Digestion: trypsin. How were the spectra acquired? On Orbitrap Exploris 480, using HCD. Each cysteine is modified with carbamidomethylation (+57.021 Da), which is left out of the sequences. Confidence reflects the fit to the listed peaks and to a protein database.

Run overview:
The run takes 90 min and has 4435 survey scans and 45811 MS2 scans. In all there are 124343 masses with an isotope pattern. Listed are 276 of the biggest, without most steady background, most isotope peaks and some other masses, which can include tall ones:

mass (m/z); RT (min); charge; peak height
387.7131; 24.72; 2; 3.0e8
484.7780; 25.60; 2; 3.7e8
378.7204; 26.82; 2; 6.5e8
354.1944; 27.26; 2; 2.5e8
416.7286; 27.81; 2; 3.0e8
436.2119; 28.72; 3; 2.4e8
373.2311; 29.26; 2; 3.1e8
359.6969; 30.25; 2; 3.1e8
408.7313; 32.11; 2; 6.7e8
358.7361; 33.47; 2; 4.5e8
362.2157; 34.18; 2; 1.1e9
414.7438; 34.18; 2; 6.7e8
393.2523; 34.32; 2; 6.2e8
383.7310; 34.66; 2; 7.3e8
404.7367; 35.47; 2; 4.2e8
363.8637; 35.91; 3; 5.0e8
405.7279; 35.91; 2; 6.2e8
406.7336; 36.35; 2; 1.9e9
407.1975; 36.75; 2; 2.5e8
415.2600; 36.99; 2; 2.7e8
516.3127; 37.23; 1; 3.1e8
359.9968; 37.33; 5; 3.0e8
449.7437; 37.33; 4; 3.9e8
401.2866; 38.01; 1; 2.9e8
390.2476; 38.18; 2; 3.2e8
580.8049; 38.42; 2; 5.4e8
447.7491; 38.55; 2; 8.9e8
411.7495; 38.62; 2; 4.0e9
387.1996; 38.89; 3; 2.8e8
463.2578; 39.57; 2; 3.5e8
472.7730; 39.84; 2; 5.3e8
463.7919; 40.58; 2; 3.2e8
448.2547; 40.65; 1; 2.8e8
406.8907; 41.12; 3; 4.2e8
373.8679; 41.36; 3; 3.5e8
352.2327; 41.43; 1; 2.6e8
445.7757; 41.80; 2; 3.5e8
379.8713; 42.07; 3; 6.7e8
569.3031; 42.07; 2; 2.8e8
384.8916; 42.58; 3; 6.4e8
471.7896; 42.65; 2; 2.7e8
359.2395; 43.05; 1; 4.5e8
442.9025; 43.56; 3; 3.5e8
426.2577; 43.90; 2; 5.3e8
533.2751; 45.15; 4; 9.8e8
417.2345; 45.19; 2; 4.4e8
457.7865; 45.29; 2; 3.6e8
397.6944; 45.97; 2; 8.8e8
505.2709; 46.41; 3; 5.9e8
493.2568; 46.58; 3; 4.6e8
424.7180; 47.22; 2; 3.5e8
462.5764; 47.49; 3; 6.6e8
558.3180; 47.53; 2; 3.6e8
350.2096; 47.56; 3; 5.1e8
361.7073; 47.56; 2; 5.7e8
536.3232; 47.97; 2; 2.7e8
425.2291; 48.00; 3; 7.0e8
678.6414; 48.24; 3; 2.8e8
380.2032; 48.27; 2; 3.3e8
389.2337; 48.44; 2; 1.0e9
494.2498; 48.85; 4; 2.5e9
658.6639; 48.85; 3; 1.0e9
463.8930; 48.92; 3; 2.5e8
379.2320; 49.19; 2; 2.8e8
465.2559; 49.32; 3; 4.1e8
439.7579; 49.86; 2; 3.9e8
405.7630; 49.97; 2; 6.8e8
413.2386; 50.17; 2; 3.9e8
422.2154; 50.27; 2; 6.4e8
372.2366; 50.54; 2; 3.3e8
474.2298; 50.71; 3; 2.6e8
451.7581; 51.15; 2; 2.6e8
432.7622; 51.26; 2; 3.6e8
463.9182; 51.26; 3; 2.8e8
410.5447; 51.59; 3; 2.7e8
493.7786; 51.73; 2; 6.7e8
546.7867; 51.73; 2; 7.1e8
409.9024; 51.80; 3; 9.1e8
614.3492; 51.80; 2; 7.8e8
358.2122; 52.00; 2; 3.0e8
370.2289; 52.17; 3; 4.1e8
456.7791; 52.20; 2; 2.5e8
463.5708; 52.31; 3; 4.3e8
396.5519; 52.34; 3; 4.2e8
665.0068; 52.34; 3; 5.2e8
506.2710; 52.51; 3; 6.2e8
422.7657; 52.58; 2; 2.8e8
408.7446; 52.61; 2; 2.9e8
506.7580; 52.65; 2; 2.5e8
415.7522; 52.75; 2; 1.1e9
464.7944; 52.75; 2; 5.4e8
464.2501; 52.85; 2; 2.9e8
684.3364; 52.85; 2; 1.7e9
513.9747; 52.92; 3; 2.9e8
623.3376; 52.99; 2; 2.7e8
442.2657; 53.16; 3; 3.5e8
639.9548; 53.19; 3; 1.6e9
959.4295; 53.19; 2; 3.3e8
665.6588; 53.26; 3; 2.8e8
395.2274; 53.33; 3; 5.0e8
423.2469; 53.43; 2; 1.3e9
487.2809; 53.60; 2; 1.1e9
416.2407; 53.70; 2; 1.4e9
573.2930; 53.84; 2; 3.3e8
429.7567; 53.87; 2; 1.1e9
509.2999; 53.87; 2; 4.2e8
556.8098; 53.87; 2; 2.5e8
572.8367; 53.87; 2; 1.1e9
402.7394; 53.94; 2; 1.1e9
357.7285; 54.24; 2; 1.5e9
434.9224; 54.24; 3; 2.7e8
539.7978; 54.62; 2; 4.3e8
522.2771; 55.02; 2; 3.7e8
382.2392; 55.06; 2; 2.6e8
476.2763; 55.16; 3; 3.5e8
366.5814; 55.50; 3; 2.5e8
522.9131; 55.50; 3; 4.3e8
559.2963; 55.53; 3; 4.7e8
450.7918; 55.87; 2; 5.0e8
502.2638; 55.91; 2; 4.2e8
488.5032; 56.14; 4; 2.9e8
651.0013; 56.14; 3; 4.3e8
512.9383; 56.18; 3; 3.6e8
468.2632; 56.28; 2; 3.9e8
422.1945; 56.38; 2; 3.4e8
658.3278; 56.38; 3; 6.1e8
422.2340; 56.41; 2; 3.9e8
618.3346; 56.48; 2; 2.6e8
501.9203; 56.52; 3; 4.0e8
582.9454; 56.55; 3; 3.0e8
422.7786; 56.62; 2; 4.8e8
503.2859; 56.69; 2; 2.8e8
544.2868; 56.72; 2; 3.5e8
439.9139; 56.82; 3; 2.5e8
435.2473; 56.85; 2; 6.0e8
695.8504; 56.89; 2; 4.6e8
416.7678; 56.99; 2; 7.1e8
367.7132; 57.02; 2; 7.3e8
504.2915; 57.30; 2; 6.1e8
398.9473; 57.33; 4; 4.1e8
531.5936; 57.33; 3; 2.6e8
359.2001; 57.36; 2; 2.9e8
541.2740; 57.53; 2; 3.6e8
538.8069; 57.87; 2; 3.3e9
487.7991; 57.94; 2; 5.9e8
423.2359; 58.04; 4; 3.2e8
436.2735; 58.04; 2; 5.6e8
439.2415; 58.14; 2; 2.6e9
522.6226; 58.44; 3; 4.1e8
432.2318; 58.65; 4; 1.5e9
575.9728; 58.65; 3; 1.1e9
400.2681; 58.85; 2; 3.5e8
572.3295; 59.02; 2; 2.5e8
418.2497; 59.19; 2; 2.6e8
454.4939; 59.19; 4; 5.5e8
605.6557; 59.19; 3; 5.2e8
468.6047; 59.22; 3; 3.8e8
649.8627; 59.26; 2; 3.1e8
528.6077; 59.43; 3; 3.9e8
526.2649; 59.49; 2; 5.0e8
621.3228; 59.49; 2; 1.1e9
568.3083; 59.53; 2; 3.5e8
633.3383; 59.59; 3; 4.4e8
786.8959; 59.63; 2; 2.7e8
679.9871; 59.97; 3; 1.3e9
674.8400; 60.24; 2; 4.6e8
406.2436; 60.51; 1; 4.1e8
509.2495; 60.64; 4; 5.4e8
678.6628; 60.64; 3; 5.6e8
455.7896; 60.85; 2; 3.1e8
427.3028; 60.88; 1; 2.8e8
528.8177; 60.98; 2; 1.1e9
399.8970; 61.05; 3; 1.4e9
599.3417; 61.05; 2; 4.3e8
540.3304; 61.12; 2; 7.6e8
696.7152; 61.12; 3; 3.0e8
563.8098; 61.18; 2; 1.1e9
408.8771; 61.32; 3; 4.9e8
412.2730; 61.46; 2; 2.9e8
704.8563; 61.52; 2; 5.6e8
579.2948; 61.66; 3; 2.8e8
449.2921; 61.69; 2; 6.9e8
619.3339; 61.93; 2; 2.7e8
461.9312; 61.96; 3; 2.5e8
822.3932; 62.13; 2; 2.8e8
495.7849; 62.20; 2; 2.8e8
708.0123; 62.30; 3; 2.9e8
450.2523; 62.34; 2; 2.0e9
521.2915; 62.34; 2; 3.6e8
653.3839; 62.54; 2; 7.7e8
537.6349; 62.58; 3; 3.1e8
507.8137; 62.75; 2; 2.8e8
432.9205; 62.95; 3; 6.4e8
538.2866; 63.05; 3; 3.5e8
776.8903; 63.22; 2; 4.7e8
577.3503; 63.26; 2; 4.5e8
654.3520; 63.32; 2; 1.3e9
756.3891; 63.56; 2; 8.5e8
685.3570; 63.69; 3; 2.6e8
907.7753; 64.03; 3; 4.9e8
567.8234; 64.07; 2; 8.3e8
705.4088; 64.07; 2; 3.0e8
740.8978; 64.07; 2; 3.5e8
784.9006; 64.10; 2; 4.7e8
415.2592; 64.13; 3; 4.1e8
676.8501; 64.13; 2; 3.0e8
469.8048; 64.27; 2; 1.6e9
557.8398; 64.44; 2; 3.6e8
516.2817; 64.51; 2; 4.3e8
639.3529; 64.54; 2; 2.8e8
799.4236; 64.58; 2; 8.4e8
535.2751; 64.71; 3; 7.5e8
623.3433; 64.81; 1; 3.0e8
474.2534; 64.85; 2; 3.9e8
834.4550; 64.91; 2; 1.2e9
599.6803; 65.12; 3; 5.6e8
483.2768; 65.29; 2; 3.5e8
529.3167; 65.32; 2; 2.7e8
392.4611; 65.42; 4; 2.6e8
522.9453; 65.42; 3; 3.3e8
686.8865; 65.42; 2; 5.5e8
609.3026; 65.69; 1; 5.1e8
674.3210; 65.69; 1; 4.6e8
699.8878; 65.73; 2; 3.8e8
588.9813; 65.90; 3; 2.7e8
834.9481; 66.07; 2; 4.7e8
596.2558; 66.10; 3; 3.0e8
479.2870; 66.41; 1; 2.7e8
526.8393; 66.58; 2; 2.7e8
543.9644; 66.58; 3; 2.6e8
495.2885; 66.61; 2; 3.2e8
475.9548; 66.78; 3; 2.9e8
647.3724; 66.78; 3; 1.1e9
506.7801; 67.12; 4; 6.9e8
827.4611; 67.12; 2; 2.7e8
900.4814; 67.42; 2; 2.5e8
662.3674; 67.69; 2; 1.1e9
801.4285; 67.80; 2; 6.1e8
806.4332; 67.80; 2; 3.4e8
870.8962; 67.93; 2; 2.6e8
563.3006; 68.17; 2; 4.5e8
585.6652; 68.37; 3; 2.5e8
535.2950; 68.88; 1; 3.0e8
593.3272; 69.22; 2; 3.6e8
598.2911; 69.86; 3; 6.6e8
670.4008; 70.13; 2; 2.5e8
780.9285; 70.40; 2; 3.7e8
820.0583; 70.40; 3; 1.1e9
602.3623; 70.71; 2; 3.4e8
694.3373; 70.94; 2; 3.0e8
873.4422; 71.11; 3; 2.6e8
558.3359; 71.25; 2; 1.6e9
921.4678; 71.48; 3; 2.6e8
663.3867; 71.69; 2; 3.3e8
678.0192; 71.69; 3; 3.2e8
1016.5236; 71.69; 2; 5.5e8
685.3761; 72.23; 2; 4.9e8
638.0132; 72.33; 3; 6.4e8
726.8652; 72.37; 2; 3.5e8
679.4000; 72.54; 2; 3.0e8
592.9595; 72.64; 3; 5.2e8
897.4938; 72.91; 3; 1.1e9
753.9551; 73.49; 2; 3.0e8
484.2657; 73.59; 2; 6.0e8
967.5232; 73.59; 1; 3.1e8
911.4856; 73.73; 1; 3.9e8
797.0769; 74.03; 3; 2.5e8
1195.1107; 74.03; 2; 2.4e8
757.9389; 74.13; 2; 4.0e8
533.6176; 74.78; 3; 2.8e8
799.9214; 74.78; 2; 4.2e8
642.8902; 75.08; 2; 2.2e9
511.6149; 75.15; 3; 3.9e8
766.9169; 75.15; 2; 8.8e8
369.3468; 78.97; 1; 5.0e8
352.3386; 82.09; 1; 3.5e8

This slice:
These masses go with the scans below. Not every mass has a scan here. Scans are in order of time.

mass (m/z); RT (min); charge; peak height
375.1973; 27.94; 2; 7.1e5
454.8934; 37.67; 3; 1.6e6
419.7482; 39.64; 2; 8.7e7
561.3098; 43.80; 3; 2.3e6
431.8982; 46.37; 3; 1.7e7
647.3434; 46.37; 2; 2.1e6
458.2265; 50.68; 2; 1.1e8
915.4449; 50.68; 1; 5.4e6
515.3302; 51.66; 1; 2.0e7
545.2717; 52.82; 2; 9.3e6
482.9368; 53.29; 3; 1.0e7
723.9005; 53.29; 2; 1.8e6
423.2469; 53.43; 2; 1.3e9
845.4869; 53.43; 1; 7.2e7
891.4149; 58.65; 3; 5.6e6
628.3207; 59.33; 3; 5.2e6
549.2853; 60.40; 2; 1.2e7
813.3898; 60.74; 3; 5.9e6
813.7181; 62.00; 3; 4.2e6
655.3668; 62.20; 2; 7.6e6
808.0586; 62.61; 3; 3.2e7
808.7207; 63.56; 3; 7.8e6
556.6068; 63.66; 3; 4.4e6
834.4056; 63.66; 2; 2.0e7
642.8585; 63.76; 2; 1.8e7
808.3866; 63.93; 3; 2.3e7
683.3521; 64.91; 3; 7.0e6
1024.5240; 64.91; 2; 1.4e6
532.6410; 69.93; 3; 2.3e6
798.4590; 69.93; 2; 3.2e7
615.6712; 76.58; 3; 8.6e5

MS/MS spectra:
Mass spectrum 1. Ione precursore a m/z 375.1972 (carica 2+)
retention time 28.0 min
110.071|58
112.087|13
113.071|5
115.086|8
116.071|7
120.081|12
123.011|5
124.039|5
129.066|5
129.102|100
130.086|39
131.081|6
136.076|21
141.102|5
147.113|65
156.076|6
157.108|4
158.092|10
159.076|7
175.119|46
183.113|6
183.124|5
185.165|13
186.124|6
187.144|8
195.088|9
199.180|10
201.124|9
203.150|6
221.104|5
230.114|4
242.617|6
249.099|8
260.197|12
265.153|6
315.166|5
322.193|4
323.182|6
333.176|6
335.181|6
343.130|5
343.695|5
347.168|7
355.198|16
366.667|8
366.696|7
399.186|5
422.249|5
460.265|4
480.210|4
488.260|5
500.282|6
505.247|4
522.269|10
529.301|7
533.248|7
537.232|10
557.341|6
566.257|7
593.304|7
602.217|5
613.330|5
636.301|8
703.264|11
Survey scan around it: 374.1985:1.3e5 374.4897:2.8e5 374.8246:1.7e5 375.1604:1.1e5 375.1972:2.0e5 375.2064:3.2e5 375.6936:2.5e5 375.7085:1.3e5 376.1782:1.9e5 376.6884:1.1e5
Peak identities: none
Rank 1: none found

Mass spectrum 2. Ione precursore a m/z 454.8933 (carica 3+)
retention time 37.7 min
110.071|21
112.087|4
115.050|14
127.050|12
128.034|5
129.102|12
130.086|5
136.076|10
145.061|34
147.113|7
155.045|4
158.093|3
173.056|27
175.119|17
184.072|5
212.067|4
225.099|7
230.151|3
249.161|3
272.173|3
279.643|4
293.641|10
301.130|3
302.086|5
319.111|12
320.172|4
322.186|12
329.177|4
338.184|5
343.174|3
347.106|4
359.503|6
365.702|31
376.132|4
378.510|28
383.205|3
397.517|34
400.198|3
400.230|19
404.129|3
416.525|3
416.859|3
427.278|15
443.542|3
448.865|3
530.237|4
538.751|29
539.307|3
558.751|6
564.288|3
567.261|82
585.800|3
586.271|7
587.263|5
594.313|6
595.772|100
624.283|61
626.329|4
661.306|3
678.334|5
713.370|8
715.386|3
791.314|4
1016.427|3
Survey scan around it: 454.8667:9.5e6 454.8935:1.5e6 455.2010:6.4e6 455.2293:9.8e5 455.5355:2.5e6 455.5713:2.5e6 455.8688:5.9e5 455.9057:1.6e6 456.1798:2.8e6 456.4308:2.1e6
Peak identities:
110.071: immonium H
175.119: y1
322.186: y2
293.641: b4^2
136.076: immonium Y
586.271: b4
678.334: y5
112.087: immonium R-17
661.306: y5-17
158.093: y1-17
343.174: b5^2
400.198: b6^2
564.288: y4
Rank 1: HRYEVNNQFR
ID confidence: 90%
Next best: none

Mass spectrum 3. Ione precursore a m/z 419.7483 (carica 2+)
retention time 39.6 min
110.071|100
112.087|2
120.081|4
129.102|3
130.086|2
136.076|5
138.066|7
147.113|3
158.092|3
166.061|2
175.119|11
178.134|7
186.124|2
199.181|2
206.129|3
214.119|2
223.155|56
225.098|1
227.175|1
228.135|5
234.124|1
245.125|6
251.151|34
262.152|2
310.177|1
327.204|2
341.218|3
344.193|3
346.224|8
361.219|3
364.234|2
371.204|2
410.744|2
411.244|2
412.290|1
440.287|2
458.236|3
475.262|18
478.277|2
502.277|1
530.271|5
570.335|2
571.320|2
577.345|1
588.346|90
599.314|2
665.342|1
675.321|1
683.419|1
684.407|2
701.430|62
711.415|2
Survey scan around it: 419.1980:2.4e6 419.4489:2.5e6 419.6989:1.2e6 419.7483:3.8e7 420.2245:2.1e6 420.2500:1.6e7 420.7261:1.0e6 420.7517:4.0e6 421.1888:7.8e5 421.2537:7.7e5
Peak identities:
110.071: immonium H
588.346: y5
701.430: y6
223.155: a2
251.151: b2
475.262: y4
175.119: y1
346.224: b3-18
245.125: y2-17
228.135: internal IN
341.218: internal LIN
458.236: y4-17
361.219: y3
344.193: y3-17
158.092: y1-17
262.152: y2
478.277: b4
570.335: y5-18
186.124: internal NV-28
199.181: internal LI-28
571.320: y5-17
411.244: precursor-18^2 iso1
684.407: y6-17
364.234: b3
327.204: internal INV
410.744: precursor-18^2
112.087: immonium R-17
214.119: internal NV
440.287: internal LINV
683.419: y6-18
577.345: b5
227.175: internal LI
Rank 1: HLINVSR
ID confidence: 99%
Next best: none

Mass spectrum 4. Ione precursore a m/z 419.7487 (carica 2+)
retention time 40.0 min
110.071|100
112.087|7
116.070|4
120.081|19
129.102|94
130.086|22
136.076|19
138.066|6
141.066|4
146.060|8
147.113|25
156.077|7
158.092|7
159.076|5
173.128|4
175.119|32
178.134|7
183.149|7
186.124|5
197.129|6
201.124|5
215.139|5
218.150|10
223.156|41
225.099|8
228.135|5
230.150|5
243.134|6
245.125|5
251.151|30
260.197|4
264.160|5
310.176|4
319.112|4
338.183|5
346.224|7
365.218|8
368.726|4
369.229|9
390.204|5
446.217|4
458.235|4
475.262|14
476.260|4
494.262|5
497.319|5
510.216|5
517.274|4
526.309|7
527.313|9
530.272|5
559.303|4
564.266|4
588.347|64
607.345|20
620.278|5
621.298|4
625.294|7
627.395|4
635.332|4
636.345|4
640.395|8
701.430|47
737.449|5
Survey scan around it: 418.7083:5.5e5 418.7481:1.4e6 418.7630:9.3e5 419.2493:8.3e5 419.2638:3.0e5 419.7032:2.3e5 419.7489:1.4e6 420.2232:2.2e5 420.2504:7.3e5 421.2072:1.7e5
Same precursor as scan 3 and at about the same time. Shared peaks include scan 3's b2, y1, y4, y5 and y6.
Peak identities:
110.071: immonium H
588.347: y5
701.430: y6
223.156: a2
175.119: y1
251.151: b2
475.262: y4
346.224: b3-18
112.087: immonium R-17
158.092: y1-17
228.135: internal IN
245.125: y2-17
458.235: y4-17
Rank 1: HLINVSR
ID confidence: 98%
Next best: none

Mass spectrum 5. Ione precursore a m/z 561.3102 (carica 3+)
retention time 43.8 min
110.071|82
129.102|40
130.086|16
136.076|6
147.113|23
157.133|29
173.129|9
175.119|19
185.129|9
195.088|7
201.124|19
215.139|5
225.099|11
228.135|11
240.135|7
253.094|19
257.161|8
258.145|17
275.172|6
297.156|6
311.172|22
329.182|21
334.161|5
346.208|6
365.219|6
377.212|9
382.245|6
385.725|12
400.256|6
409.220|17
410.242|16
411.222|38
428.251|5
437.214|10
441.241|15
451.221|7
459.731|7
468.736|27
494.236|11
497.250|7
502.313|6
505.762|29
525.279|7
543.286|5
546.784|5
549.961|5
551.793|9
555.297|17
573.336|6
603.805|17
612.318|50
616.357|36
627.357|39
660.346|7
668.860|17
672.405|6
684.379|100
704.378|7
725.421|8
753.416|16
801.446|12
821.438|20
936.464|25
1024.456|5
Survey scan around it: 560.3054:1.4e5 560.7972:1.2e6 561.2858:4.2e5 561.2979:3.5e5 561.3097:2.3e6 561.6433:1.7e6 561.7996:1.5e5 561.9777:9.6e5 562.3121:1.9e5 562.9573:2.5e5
Peak identities:
110.071: immonium H
612.318: b10^2
129.102: y1-18
616.357: b5
505.762: b8^2
157.133: internal LA-28
147.113: y1
329.182: y3-17
603.805: b10-17^2
555.297: b9^2
668.860: b11^2
258.145: y2-17
753.416: b6
130.086: y1-17
441.241: b7^2
801.446: y7
228.135: internal NL
494.236: internal HQEV
185.129: internal LA
377.212: b6^2
257.161: y2-18
725.421: a6
704.378: b12^2
497.250: b8-17^2
660.346: b11-17^2
672.405: y6
275.172: y2
502.313: b4
346.208: y3
573.336: y5
546.784: b9-17^2
Rank 1: RVFVNHQEVNLAQK
ID confidence: 99%
Next best: none

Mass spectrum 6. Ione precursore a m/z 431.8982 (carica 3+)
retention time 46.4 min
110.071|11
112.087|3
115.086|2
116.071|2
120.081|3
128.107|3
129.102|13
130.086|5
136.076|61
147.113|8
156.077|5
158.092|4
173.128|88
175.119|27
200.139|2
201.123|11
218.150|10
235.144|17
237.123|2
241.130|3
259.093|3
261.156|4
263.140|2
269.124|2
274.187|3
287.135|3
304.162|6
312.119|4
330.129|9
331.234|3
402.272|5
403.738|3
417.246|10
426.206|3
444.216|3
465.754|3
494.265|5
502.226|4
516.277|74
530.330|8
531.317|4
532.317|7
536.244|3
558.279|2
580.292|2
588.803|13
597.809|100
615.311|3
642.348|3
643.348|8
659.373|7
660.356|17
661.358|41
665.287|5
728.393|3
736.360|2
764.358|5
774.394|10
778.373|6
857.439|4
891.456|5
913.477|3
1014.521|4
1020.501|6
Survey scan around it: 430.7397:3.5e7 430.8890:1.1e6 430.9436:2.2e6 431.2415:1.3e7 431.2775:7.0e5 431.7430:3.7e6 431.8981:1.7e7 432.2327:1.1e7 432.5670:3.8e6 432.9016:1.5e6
Peak identities:
597.809: y9^2
516.277: y8^2
136.076: immonium Y
175.119: y1
235.144: a2
588.803: y9-18^2
417.246: y3
774.394: y6
530.330: y4
659.373: y5
304.162: y2
764.358: b6
158.092: y1-17
502.226: internal TRDE
1014.521: y8-17
642.348: y5-17
287.135: y2-17
913.477: y7-17
465.754: y7^2
536.244: internal YTRD
112.087: immonium R-17
736.360: a6
263.140: b2
Rank 1: VYTRDELLER
ID confidence: 99%
Next best: none

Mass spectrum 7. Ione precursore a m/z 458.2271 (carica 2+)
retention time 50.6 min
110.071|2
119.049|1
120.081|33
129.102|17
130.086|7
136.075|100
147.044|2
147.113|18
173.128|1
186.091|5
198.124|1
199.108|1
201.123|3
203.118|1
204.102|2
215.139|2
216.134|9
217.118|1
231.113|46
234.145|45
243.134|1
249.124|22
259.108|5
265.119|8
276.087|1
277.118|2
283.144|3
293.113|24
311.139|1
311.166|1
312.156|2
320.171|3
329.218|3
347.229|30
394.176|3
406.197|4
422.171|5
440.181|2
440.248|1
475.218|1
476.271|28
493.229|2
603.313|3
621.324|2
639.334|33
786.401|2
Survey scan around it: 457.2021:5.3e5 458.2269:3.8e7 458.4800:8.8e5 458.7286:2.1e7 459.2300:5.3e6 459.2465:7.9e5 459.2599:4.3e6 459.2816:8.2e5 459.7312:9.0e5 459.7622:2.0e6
Peak identities:
136.075: immonium Y
234.145: y2
639.334: y5
120.081: immonium F
347.229: y3
476.271: y4
293.113: internal YE
249.124: a2
147.113: y1
129.102: y1-18
216.134: y2-18
265.119: internal YE-28
130.086: y1-17
422.171: b3-18
259.108: b2-18
406.197: internal YEL
320.171: y5^2
201.123: internal LS
283.144: internal FY-28
329.218: y3-18
786.401: y6
215.139: internal EL-28
621.324: y5-18
277.118: b2
493.229: internal YELS
440.181: b3
311.139: internal FY
243.134: internal EL
217.118: y2-17
173.128: internal LS-28
311.166: y5-18^2
Rank 1: EFYELSK
ID confidence: 99%
Next best: none

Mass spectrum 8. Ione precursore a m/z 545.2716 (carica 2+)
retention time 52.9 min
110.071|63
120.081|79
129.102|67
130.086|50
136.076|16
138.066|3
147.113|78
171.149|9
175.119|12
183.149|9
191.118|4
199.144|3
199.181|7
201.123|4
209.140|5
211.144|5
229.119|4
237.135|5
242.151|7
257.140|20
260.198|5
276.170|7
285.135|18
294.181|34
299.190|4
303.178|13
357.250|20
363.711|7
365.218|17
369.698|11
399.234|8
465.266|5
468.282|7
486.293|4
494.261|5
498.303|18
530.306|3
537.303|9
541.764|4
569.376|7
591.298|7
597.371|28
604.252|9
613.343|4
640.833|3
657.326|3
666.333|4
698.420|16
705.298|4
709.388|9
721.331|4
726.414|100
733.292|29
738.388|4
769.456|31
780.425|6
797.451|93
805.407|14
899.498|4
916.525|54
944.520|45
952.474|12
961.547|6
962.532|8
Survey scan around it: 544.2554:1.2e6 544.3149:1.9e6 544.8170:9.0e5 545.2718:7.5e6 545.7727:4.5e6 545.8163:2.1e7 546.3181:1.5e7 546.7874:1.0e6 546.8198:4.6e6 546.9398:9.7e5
Peak identities:
120.081: immonium F
147.113: y1
129.102: y1-18
110.071: immonium H
130.086: y1-17
733.292: b6
257.140: a2
357.250: y3
285.135: b2
805.407: y7
952.474: y8
604.252: b5
468.282: y4-18
260.198: y2
705.298: a6
486.293: y4
Rank 1: HFGFDEPIK
ID confidence: 99%
Next best: none
Probable co-eluting peptide: RLEVVEAFK (2+), giving y2 294.181, y3 365.218, b3 399.234, y4 494.261, b4 498.303, b5 597.371, b6 726.414, b7 797.451, b8 944.520

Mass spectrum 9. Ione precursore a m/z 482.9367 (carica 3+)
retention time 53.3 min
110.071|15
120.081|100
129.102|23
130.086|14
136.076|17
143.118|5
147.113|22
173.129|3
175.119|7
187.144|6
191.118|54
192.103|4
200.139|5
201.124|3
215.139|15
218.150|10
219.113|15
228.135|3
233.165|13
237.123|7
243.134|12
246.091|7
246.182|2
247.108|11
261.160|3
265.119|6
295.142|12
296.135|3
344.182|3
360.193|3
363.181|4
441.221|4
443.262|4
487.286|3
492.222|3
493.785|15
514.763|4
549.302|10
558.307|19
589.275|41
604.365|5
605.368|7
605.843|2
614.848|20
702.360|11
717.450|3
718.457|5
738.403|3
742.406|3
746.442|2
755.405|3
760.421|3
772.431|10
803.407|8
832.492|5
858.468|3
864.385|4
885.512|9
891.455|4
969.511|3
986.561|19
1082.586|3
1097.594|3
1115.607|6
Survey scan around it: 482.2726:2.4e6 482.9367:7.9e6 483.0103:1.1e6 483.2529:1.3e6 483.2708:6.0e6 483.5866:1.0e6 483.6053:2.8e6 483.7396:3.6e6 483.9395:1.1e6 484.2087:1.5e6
Peak identities:
120.081: immonium F
191.118: a2
129.102: y1-18
147.113: y1
614.848: y11^2
558.307: y10^2
986.561: y9
493.785: y9^2
215.139: internal TI
219.113: b2
130.086: y1-17
233.165: internal FL-28
243.134: internal LE
218.150: y2
772.431: y7
549.302: y10-18^2
885.512: y8
187.144: internal TI-28
1115.607: y10
200.139: y2-18
443.262: y8^2
487.286: y5
344.182: internal LET
201.124: y2-17
755.405: y7-17
1097.594: y10-18
261.160: internal FL
605.843: y11-18^2
Rank 1: AFLETIERPATAK
ID confidence: 99%
Next best: none

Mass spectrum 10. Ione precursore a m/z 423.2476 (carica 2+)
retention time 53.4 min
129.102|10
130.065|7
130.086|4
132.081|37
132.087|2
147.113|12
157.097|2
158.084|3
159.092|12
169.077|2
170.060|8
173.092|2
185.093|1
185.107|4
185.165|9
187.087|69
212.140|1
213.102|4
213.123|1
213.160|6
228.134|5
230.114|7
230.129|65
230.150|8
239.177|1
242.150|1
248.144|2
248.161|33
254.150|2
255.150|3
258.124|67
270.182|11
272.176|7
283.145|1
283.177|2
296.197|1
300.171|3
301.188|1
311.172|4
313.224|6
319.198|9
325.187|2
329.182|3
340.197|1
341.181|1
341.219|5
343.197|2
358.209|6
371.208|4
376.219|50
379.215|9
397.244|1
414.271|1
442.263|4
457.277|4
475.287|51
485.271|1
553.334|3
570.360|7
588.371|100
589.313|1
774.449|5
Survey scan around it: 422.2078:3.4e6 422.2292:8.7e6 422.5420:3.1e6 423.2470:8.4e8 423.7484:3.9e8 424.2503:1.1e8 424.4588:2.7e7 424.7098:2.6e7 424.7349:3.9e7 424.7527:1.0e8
Peak identities:
588.371: y6
258.124: b2
230.129: a2
475.287: y5
376.219: y4
248.161: y2
147.113: y1
159.092: immonium W
270.182: internal LVG
129.102: y1-18
319.198: y3
379.215: y7-17^2
185.165: internal LV-28
230.150: y2-18
570.360: y6-18
272.176: internal WL-28
230.114: internal GAT
213.160: internal LV
358.209: y4-18
774.449: y7
228.134: internal VGA
341.219: internal LVGA
371.208: b3
130.086: y1-17
457.277: y5-18
329.182: internal VGAT
300.171: internal WL
157.097: internal VG
173.092: internal AT
301.188: y3-18
Rank 1: AWLVGATK
ID confidence: 99%
Next best: none

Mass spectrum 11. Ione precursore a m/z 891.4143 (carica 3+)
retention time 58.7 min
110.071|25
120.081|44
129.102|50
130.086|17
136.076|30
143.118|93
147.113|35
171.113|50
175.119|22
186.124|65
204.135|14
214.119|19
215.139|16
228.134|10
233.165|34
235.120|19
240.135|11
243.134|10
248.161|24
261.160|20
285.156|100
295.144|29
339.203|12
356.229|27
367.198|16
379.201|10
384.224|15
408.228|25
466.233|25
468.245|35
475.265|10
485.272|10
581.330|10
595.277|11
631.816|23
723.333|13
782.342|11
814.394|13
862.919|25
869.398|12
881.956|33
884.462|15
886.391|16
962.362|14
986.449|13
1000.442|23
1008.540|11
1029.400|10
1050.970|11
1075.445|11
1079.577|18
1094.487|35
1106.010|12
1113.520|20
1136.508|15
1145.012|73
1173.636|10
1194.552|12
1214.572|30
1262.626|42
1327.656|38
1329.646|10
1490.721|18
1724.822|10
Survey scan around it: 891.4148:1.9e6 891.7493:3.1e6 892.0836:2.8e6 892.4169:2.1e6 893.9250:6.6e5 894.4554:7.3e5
Peak identities:
285.156: b3
143.118: a2
1145.012: y19^2
186.124: internal NV-28
171.113: b2
129.102: y1-18
1327.656: y11
1094.487: y18^2
147.113: y1
468.245: b5-17
1214.572: y10
136.076: immonium Y
356.229: a4
110.071: immonium H
862.919: y14^2
466.233: y4
248.161: y2
1000.442: y8
1113.520: y9
214.119: internal NV
235.120: internal PH
1490.721: y12
130.086: y1-17
367.198: b4-17
886.391: y7
215.139: internal LT
1136.508: y19-17^2
384.224: b4
814.394: y13^2
723.333: y6
986.449: y16^2
1194.552: y20^2
595.277: y5
1050.970: y17^2
1724.822: y14
379.201: y3
228.134: internal LN
485.272: b5
Rank 1: GLNVTSESCPHYLTLNYQESMTK
ID confidence: 99%
Next best: none

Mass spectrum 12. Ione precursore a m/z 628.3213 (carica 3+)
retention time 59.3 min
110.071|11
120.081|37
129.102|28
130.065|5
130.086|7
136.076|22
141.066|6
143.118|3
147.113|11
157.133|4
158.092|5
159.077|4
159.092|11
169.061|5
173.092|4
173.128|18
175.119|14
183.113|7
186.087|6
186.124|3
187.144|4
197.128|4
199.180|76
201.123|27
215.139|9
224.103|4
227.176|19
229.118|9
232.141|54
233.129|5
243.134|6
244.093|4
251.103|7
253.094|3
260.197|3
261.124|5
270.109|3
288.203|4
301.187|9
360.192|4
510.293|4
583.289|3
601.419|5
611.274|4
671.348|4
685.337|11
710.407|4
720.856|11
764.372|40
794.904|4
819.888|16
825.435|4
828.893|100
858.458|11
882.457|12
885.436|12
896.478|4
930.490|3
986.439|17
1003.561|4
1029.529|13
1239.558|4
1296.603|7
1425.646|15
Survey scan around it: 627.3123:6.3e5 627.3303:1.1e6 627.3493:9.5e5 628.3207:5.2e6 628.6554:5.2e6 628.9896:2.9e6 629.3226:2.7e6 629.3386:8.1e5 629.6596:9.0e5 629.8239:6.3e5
Peak identities:
828.893: y14^2
199.180: a2
232.141: y2
764.372: y13^2
120.081: immonium F
136.076: immonium Y
227.176: b2
986.439: y8
819.888: y14-18^2
175.119: y1
885.436: y15^2
685.337: y11^2
720.856: y12^2
215.139: internal IE-28
141.066: internal SA-18
243.134: internal IE
158.092: y1-17
611.274: y5
1239.558: y10-17
159.077: internal SA
Rank 1: LIESALNRPFMTYDGR
ID confidence: 99%
Next best: none
Probable co-eluting peptide: EVFGDTVSYLK (2+), giving y1 147.113, b2 229.118, y2 260.197, y4 510.293, y6 710.407, y7 825.435, y8 882.457, y9 1029.529

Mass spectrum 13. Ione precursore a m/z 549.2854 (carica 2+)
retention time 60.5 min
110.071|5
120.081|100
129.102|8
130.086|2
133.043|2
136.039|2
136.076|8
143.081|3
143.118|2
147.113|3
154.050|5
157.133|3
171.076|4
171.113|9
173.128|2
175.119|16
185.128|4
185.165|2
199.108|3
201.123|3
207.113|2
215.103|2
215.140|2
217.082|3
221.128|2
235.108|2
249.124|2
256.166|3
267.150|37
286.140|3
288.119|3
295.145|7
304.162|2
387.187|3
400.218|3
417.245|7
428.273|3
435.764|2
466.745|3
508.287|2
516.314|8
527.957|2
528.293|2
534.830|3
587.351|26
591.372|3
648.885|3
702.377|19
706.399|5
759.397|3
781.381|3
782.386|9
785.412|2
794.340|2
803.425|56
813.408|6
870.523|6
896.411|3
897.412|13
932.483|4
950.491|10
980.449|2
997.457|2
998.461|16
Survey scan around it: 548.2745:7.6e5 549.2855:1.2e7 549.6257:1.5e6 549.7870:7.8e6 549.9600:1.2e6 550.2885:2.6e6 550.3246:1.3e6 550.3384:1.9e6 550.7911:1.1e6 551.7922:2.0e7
Peak identities:
120.081: immonium F
803.425: y7
267.150: a2
587.351: y5
702.377: y6
175.119: y1
950.491: y8
171.113: internal AV
516.314: y4
295.145: b2
417.245: y3
932.483: y8-18
217.082: internal TD
288.119: internal TDA
466.745: y8-18^2
400.218: y3-17
286.140: internal DAV
387.187: internal TDAV
143.118: internal AV-28
304.162: y2
249.124: internal FT
785.412: y7-18
221.128: internal FT-28
Rank 1: FFTDAVLER
ID confidence: 99%
Next best: none

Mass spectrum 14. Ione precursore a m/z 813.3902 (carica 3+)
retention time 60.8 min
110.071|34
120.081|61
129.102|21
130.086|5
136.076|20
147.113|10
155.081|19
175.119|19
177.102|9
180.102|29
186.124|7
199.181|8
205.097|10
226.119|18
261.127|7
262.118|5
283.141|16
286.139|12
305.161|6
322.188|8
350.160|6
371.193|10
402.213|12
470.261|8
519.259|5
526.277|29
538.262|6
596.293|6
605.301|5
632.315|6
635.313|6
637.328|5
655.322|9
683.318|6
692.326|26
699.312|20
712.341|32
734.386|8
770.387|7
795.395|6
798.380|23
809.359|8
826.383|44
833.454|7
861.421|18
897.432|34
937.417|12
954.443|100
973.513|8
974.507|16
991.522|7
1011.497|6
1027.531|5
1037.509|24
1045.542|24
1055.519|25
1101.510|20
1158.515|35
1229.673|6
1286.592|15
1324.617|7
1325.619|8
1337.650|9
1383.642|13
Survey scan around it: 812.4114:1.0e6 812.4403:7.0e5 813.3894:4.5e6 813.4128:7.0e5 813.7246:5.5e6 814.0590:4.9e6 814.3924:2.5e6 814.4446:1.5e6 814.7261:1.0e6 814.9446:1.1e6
Peak identities:
954.443: y9
120.081: immonium F
826.383: y7
110.071: immonium H
712.341: y6
526.277: y4
692.326: y14^2
1055.519: b10
1037.509: b10-18
798.380: b7
1101.510: y10
699.312: b6
155.081: internal PG
175.119: y1
861.421: y18-18^2
226.119: internal PGA
283.141: internal PGAG
1286.592: y13
1383.642: y14
937.417: y9-17
205.097: internal GF
655.322: y5
177.102: internal GF-28
1337.650: b14
734.386: b7-64
809.359: y7-17
322.188: y2
770.387: a7
261.127: b2
991.522: b10-64
833.454: b8-64
683.318: y14-18^2
305.161: y2-17
596.293: b12-18^2
635.313: b6-64
350.160: b6^2
1027.531: a10
519.259: b10-18^2
605.301: b12^2
262.118: internal GFG
Rank 1: LM(+15.99)TEAHVVGTPGAGFGANGEGFFR
ID confidence: 99%
Next best: none

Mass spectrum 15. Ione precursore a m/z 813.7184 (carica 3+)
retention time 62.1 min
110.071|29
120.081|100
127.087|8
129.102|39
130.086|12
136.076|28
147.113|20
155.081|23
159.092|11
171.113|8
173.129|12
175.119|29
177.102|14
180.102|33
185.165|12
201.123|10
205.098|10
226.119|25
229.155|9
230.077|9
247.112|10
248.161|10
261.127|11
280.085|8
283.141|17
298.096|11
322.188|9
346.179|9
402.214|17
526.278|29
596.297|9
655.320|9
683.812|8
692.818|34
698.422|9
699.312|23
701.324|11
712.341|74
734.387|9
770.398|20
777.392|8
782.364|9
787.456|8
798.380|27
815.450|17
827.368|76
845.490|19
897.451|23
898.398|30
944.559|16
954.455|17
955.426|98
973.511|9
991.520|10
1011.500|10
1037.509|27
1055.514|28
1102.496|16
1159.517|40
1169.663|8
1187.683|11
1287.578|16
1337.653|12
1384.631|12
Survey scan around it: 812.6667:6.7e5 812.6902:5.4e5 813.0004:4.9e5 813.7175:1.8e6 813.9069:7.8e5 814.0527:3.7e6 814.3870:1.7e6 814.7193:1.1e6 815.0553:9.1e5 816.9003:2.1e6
Relative to scan 14, this peptide measures about 0.98 Da heavier. Shared peaks include scan 14's b7, b10, b14, y1, y2, y4, y5 and y6. Shifted by that mass: that scan's y7 to 827.368, y9 to 955.426, y10 to 1102.496, y13 to 1287.578, y14 to 1384.631.
Peak identities:
120.081: immonium F
955.426: y9
827.368: y7
712.341: y6
1159.517: y11
692.818: y14^2
898.398: y8
110.071: immonium H
526.278: y4
175.119: y1
1055.514: b10
798.380: b7
1037.509: b10-18
226.119: internal PGA
897.451: b8
155.081: internal PG
699.312: b6
283.141: internal PGAG
1102.496: y10
1287.578: y13
177.102: internal GF-28
1337.653: b14
1384.631: y14
261.127: b2
205.098: internal GF
991.520: b10-64
655.320: y5
734.387: b7-64
322.188: y2
596.297: b12-18^2
683.812: y14-18^2
127.087: internal PG-28
Rank 1: LM(+15.99)TEAHVVGTPGAGFGAN(+0.98)GEGFFR
ID confidence: 99%
Next best: none

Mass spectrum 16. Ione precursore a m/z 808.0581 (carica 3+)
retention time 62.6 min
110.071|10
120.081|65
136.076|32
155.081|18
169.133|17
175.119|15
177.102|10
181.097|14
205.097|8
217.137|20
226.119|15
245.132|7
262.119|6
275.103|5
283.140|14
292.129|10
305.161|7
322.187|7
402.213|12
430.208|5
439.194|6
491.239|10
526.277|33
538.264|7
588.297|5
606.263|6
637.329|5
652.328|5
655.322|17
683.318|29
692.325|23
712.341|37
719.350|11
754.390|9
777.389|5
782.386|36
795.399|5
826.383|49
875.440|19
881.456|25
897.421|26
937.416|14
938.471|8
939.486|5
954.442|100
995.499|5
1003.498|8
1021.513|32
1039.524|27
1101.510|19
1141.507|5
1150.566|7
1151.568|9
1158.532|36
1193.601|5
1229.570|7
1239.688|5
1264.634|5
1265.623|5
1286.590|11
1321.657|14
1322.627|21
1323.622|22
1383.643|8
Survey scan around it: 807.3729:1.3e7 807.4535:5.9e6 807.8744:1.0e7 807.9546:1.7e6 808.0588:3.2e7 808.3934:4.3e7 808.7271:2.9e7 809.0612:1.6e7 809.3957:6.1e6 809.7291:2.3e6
Against scan 14, the neutral mass is about 16.00 Da lighter. The peaks in common include scan 14's y5, y6, y7, y9, y10, y13, y14 and y14^2. Shifted by that mass: that scan's b2 to 245.132, b6 to 683.318, b7 to 782.386, b10 to 1039.524, b14 to 1321.657.
Peak identities:
954.442: y9
120.081: immonium F
826.383: y7
712.341: y6
782.386: b7
1158.532: y11
526.277: y4
1021.513: b10-18
683.318: b6
1039.524: b10
897.421: y8
881.456: b8
692.325: y14^2
217.137: a2
1101.510: y10
155.081: internal PG
655.322: y5
226.119: internal PGA
175.119: y1
937.416: y9-17
1321.657: b14
283.140: internal PGAG
1286.590: y13
177.102: internal GF-28
110.071: immonium H
754.390: a7
205.097: internal GF
1383.643: y14
938.471: b9
322.187: y2
305.161: y2-17
1229.570: y12
245.132: b2
262.119: internal GFG
439.194: internal TEAH
1193.601: b12
588.297: b12-18^2
652.328: b14-18^2
1264.634: b13
430.208: internal PGAGF
1141.507: y11-17
Rank 1: LMTEAHVVGTPGAGFGANGEGFFR
ID confidence: 99%
Next best: none
Probable co-eluting peptide: YQGDFQGVLDNMAR (2+), giving b2 292.129, y4 491.239, y5 606.263, y6 719.350, y8 875.440, y9 1003.498, y10 1150.566

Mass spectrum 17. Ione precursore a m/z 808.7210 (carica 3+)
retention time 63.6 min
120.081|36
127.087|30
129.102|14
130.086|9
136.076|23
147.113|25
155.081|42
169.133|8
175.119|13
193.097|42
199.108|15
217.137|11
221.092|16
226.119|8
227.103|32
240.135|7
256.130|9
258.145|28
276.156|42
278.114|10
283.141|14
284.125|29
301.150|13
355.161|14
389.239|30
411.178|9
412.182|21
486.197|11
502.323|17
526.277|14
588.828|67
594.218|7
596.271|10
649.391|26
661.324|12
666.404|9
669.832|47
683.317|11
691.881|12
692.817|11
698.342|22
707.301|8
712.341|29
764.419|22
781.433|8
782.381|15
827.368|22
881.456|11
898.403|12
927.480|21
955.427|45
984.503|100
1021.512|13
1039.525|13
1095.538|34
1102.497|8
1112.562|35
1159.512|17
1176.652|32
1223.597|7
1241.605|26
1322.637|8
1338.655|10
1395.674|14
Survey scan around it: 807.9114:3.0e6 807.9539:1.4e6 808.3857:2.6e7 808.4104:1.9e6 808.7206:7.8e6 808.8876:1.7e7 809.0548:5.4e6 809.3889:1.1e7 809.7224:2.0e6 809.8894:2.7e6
Peak identities:
955.427: y9
120.081: immonium F
712.341: y6
258.145: internal VGT
827.368: y7
1159.512: y11
782.381: b7
283.141: internal PGAG
526.277: y4
175.119: y1
1039.525: b10
1021.512: b10-18
898.403: y8
217.137: a2
692.817: y14^2
881.456: b8
683.317: b6
256.130: internal GTP
226.119: internal PGA
1102.497: y10
240.135: internal VGT-18
Rank 1: LMTEAHVVGTPGAGFGAN(+0.98)GEGFFR with an M+1 precursor
ID confidence: 90%
Next best: none

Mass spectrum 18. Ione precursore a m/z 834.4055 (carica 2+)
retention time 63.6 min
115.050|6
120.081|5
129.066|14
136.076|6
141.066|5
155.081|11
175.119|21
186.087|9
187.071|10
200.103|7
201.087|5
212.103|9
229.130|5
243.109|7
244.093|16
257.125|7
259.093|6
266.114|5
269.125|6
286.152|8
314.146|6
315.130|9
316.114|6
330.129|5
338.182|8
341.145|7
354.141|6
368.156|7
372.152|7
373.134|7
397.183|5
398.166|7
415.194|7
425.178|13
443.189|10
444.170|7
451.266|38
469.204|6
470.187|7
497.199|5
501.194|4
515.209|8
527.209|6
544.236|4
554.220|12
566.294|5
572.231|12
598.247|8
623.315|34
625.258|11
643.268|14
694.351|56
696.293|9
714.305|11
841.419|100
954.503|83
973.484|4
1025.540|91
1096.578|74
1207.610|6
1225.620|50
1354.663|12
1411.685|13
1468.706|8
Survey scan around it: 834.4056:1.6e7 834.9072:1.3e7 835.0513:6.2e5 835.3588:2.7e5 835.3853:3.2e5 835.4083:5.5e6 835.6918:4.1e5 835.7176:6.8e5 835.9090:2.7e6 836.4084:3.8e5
Peak identities:
841.419: y7
1025.540: y9
954.503: y8
1096.578: y10
694.351: y6
1225.620: y11
451.266: y3
623.315: y5
175.119: y1
244.093: internal GGE
129.066: b2
643.268: b8
425.178: b6-18
1411.685: y13
554.220: b7-18
572.231: b7
1354.663: y12
625.258: b8-18
714.305: b9
187.071: internal GE
443.189: b6
696.293: b9-18
186.087: internal GAG
315.130: internal AGGE
286.152: a5
1468.706: y14
338.182: y2
200.103: b3
415.194: a6
373.134: internal GGEE
257.125: b4
243.109: internal GAGG
314.146: b5
1207.610: y11-18
259.093: internal EE
316.114: internal GEE
136.076: immonium Y
115.050: internal GG
120.081: immonium F
566.294: y4
229.130: a4
330.129: internal EEA
201.087: internal EA
544.236: a7
Rank 1: AGAGGEEAALFAGDLYR
ID confidence: 99%
Next best: none

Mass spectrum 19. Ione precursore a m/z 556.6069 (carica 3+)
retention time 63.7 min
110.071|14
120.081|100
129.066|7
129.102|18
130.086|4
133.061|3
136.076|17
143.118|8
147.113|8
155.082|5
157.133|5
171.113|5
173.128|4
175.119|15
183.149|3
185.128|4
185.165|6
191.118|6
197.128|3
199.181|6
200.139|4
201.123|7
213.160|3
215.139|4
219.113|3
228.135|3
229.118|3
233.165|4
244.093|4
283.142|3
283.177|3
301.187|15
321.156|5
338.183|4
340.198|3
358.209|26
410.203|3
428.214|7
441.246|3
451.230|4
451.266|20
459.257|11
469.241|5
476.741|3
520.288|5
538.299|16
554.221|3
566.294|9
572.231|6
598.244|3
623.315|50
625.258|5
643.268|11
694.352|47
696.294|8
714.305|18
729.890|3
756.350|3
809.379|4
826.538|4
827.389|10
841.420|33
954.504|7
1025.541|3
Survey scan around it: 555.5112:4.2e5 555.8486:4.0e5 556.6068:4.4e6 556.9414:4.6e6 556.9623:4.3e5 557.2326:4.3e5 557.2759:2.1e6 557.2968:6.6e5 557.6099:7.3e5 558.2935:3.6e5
Same neutral mass as scan 18, at another charge and at about the same time. The peaks in common include that scan's y2, y3, y4, y5, y6, y7, y8 and y9.
Peak identities:
120.081: immonium F
623.315: y5
694.352: y6
841.420: y7
451.266: y3
714.305: b9
136.076: immonium Y
175.119: y1
643.268: b8
827.389: b10
566.294: y4
696.294: b9-18
129.066: b2
201.123: internal DL-28
954.504: y8
191.118: internal FA-28
572.231: b7
157.133: internal AL-28
625.258: b8-18
321.156: y2-17
469.241: y8-17^2
809.379: b10-18
244.093: internal GGE
338.183: y2
185.128: internal AL
1025.541: y9
219.113: internal FA
554.221: b7-18
229.118: internal DL
Rank 1: AGAGGEEAALFAGDLYR
ID confidence: 99%
Next best: none

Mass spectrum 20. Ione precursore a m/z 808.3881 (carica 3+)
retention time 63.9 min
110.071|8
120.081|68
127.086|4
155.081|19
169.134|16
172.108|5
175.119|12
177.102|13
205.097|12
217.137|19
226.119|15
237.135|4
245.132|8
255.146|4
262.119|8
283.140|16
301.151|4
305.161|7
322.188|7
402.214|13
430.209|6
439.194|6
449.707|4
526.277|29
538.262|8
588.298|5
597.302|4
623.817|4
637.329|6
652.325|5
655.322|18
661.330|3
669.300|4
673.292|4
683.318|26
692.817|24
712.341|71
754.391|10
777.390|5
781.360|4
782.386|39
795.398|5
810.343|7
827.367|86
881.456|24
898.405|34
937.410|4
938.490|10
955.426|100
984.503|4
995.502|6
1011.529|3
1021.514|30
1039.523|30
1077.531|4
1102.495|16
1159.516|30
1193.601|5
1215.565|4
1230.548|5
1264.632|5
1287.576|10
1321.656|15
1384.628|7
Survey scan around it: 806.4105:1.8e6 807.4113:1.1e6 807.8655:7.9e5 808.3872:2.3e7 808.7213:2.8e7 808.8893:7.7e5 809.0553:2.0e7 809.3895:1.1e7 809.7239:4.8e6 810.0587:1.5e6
Compared with scan 16, the neutral mass is about 0.99 Da heavier. Shared peaks include that scan's b12, b13, b14, y1, y2, y4, y5 and y6. Shifted by that mass: that scan's y7 to 827.367, y8 to 898.405, y9 to 955.426, y10 to 1102.495, y11 to 1159.516.
Peak identities:
955.426: y9
827.367: y7
712.341: y6
120.081: immonium F
782.386: b7
898.405: y8
1021.514: b10-18
1039.523: b10
1159.516: y11
526.277: y4
683.318: b6
881.456: b8
692.817: y14^2
155.081: internal PG
217.137: a2
655.322: y5
1102.495: y10
283.140: internal PGAG
226.119: internal PGA
1321.656: b14
177.102: internal GF-28
175.119: y1
205.097: internal GF
754.391: a7
1287.576: y13
110.071: immonium H
262.119: internal GFG
245.132: b2
1384.628: y14
322.188: y2
305.161: y2-17
810.343: y7-17
430.209: internal PGAGF
439.194: internal TEAH
1193.601: b12
588.298: b12-18^2
652.325: b14-18^2
1264.632: b13
1230.548: y12
127.086: internal PG-28
449.707: y8^2
937.410: y9-18
623.817: b13-18^2
237.135: internal HV
597.302: b12^2
661.330: b14^2
1011.529: a10
Rank 1: LMTEAHVVGTPGAGFGAN(+0.98)GEGFFR
ID confidence: 99%
Next best: none

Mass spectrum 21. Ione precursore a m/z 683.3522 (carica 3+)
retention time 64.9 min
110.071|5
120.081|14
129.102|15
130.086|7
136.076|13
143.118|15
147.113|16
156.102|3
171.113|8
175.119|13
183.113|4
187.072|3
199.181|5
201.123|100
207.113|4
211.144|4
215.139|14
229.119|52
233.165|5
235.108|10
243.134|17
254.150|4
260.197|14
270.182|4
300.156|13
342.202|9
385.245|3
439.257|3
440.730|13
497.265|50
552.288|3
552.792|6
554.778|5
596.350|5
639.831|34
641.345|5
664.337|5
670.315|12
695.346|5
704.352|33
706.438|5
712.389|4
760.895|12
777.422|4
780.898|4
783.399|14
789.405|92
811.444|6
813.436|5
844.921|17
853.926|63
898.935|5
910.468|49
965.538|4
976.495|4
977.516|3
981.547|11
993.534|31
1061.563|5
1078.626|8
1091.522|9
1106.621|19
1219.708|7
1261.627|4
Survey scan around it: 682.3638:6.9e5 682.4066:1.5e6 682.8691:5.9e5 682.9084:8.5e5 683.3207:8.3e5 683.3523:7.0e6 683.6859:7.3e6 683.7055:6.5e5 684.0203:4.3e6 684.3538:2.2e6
Peak identities:
201.123: a2
789.405: y14^2
853.926: y15^2
229.119: b2
497.265: y8^2
910.468: y16^2
639.831: y11^2
704.352: y12^2
844.921: y15-18^2
243.134: internal LE
143.118: internal GI-28
215.139: internal LE-28
175.119: y1
300.156: internal LEG
136.076: immonium Y
760.895: y13^2
342.202: b3
1091.522: y9-17
171.113: internal GI
695.346: y12-18^2
813.436: y7-17
554.778: y9^2
641.345: b6
712.389: y6-17
976.495: y8-17
780.898: y14-17^2
1261.627: y11-17
187.072: internal EG
Rank 1: DILEGIEGIDYTANVNRR
ID confidence: 99%
Next best: none
Probable co-eluting peptide: VGILGLTNPNIPR (2+), giving b3 270.182, y5 596.350, y7 811.444, y9 981.547

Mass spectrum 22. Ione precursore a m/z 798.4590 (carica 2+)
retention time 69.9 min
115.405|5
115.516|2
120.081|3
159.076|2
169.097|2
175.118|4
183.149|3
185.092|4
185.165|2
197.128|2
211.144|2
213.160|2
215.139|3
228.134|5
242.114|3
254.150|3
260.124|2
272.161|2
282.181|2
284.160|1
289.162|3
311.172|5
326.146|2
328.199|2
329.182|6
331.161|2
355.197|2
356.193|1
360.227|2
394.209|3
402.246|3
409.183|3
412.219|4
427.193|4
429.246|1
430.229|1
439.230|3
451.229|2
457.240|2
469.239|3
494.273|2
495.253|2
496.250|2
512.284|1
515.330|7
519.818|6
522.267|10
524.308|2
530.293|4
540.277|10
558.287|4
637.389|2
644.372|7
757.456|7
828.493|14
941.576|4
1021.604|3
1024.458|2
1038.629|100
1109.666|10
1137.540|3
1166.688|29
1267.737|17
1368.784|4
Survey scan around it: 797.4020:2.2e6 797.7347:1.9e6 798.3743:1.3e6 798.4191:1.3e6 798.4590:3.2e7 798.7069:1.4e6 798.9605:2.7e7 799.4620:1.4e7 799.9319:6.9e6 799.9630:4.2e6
Peak identities:
1038.629: y9
1166.688: y11
1267.737: y12
828.493: y7
1109.666: y10
540.277: b7-18
515.330: y4
757.456: y6
644.372: y5
519.818: y9^2
329.182: b4
228.134: b3
311.172: b4-18
412.219: b5-18
530.293: a7
175.118: y1
1368.784: y13
941.576: y8
558.287: b7
402.246: y3
183.149: internal PI-28
1021.604: y9-17
289.162: y2
242.114: internal TTG-18
215.139: internal LT
469.239: b6-18
254.150: internal GLT-18
524.308: internal PIALE
282.181: internal API
637.389: internal PIALEI
159.076: internal TG
211.144: internal PI
260.124: internal TTG
197.128: internal LT-18
331.161: internal TTGA
272.161: internal GLT
169.097: internal AP
430.229: b5
Rank 1: GGLTTGAPIALEIINR
ID confidence: 99%
Next best: none

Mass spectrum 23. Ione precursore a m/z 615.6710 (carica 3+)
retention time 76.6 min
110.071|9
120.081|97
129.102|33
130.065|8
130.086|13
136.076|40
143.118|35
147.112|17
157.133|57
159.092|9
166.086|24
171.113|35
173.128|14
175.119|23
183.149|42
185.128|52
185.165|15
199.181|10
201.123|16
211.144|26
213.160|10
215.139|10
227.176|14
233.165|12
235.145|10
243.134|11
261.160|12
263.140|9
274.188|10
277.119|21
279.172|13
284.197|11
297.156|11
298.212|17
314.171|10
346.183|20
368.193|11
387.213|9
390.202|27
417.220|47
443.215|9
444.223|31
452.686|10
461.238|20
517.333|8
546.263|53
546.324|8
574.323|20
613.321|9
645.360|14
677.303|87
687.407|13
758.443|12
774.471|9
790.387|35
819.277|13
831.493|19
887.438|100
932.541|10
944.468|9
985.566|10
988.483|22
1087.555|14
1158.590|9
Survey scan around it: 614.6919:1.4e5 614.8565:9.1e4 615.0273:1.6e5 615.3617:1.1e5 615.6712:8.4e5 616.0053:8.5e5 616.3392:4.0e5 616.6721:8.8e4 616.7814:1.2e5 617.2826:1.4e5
Peak identities:
887.438: y8
120.081: immonium F
677.303: y6
157.133: a2
546.263: y5
185.128: b2
417.220: y4
183.149: internal PL-28
790.387: y7
171.113: internal AV
143.118: internal AV-28
444.223: y8^2
390.202: internal IFE
211.144: internal PL
175.119: y1
988.483: y9
277.119: internal FE
346.183: y3
574.323: b5
461.238: internal FELA
298.212: b3
201.123: internal VT
173.128: internal VT-28
1087.555: y10
227.176: internal LI
687.407: b6
233.165: internal IF-28
758.443: b7
261.160: internal IF
284.197: internal LAV
243.134: internal EL
199.181: internal LI-28
314.171: internal ELA
215.139: internal EL-28
1158.590: y11
Rank 1: ALIFELAVTPLMEAGNR
ID confidence: 99%
Next best: none

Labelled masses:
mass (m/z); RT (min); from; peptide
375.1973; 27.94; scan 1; unassigned
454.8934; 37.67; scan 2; HRYEVNNQFR
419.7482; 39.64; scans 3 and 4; HLINVSR
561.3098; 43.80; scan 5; RVFVNHQEVNLAQK
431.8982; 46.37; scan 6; VYTRDELLER
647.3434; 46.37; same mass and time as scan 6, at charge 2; VYTRDELLER
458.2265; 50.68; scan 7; EFYELSK
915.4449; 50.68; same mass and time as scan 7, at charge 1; EFYELSK
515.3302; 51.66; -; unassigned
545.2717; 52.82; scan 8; HFGFDEPIK
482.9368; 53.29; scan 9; AFLETIERPATAK
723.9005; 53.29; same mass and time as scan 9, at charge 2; AFLETIERPATAK
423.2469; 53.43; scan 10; AWLVGATK
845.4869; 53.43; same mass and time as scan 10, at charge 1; AWLVGATK
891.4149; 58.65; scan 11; GLNVTSESCPHYLTLNYQESMTK
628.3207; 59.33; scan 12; LIESALNRPFMTYDGR
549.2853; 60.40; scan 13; FFTDAVLER
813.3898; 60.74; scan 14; LM(+15.99)TEAHVVGTPGAGFGANGEGFFR
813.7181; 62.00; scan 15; LM(+15.99)TEAHVVGTPGAGFGAN(+0.98)GEGFFR
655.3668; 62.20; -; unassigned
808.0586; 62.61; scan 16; LMTEAHVVGTPGAGFGANGEGFFR
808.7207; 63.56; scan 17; LMTEAHVVGTPGAGFGAN(+0.98)GEGFFR with an M+1 precursor
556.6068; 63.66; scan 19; AGAGGEEAALFAGDLYR
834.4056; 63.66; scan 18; AGAGGEEAALFAGDLYR
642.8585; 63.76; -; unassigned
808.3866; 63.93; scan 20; LMTEAHVVGTPGAGFGAN(+0.98)GEGFFR
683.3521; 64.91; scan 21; DILEGIEGIDYTANVNRR
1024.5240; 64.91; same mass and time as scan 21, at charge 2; DILEGIEGIDYTANVNRR
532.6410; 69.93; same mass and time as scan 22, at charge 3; GGLTTGAPIALEIINR
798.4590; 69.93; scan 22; GGLTTGAPIALEIINR
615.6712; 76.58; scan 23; ALIFELAVTPLMEAGNR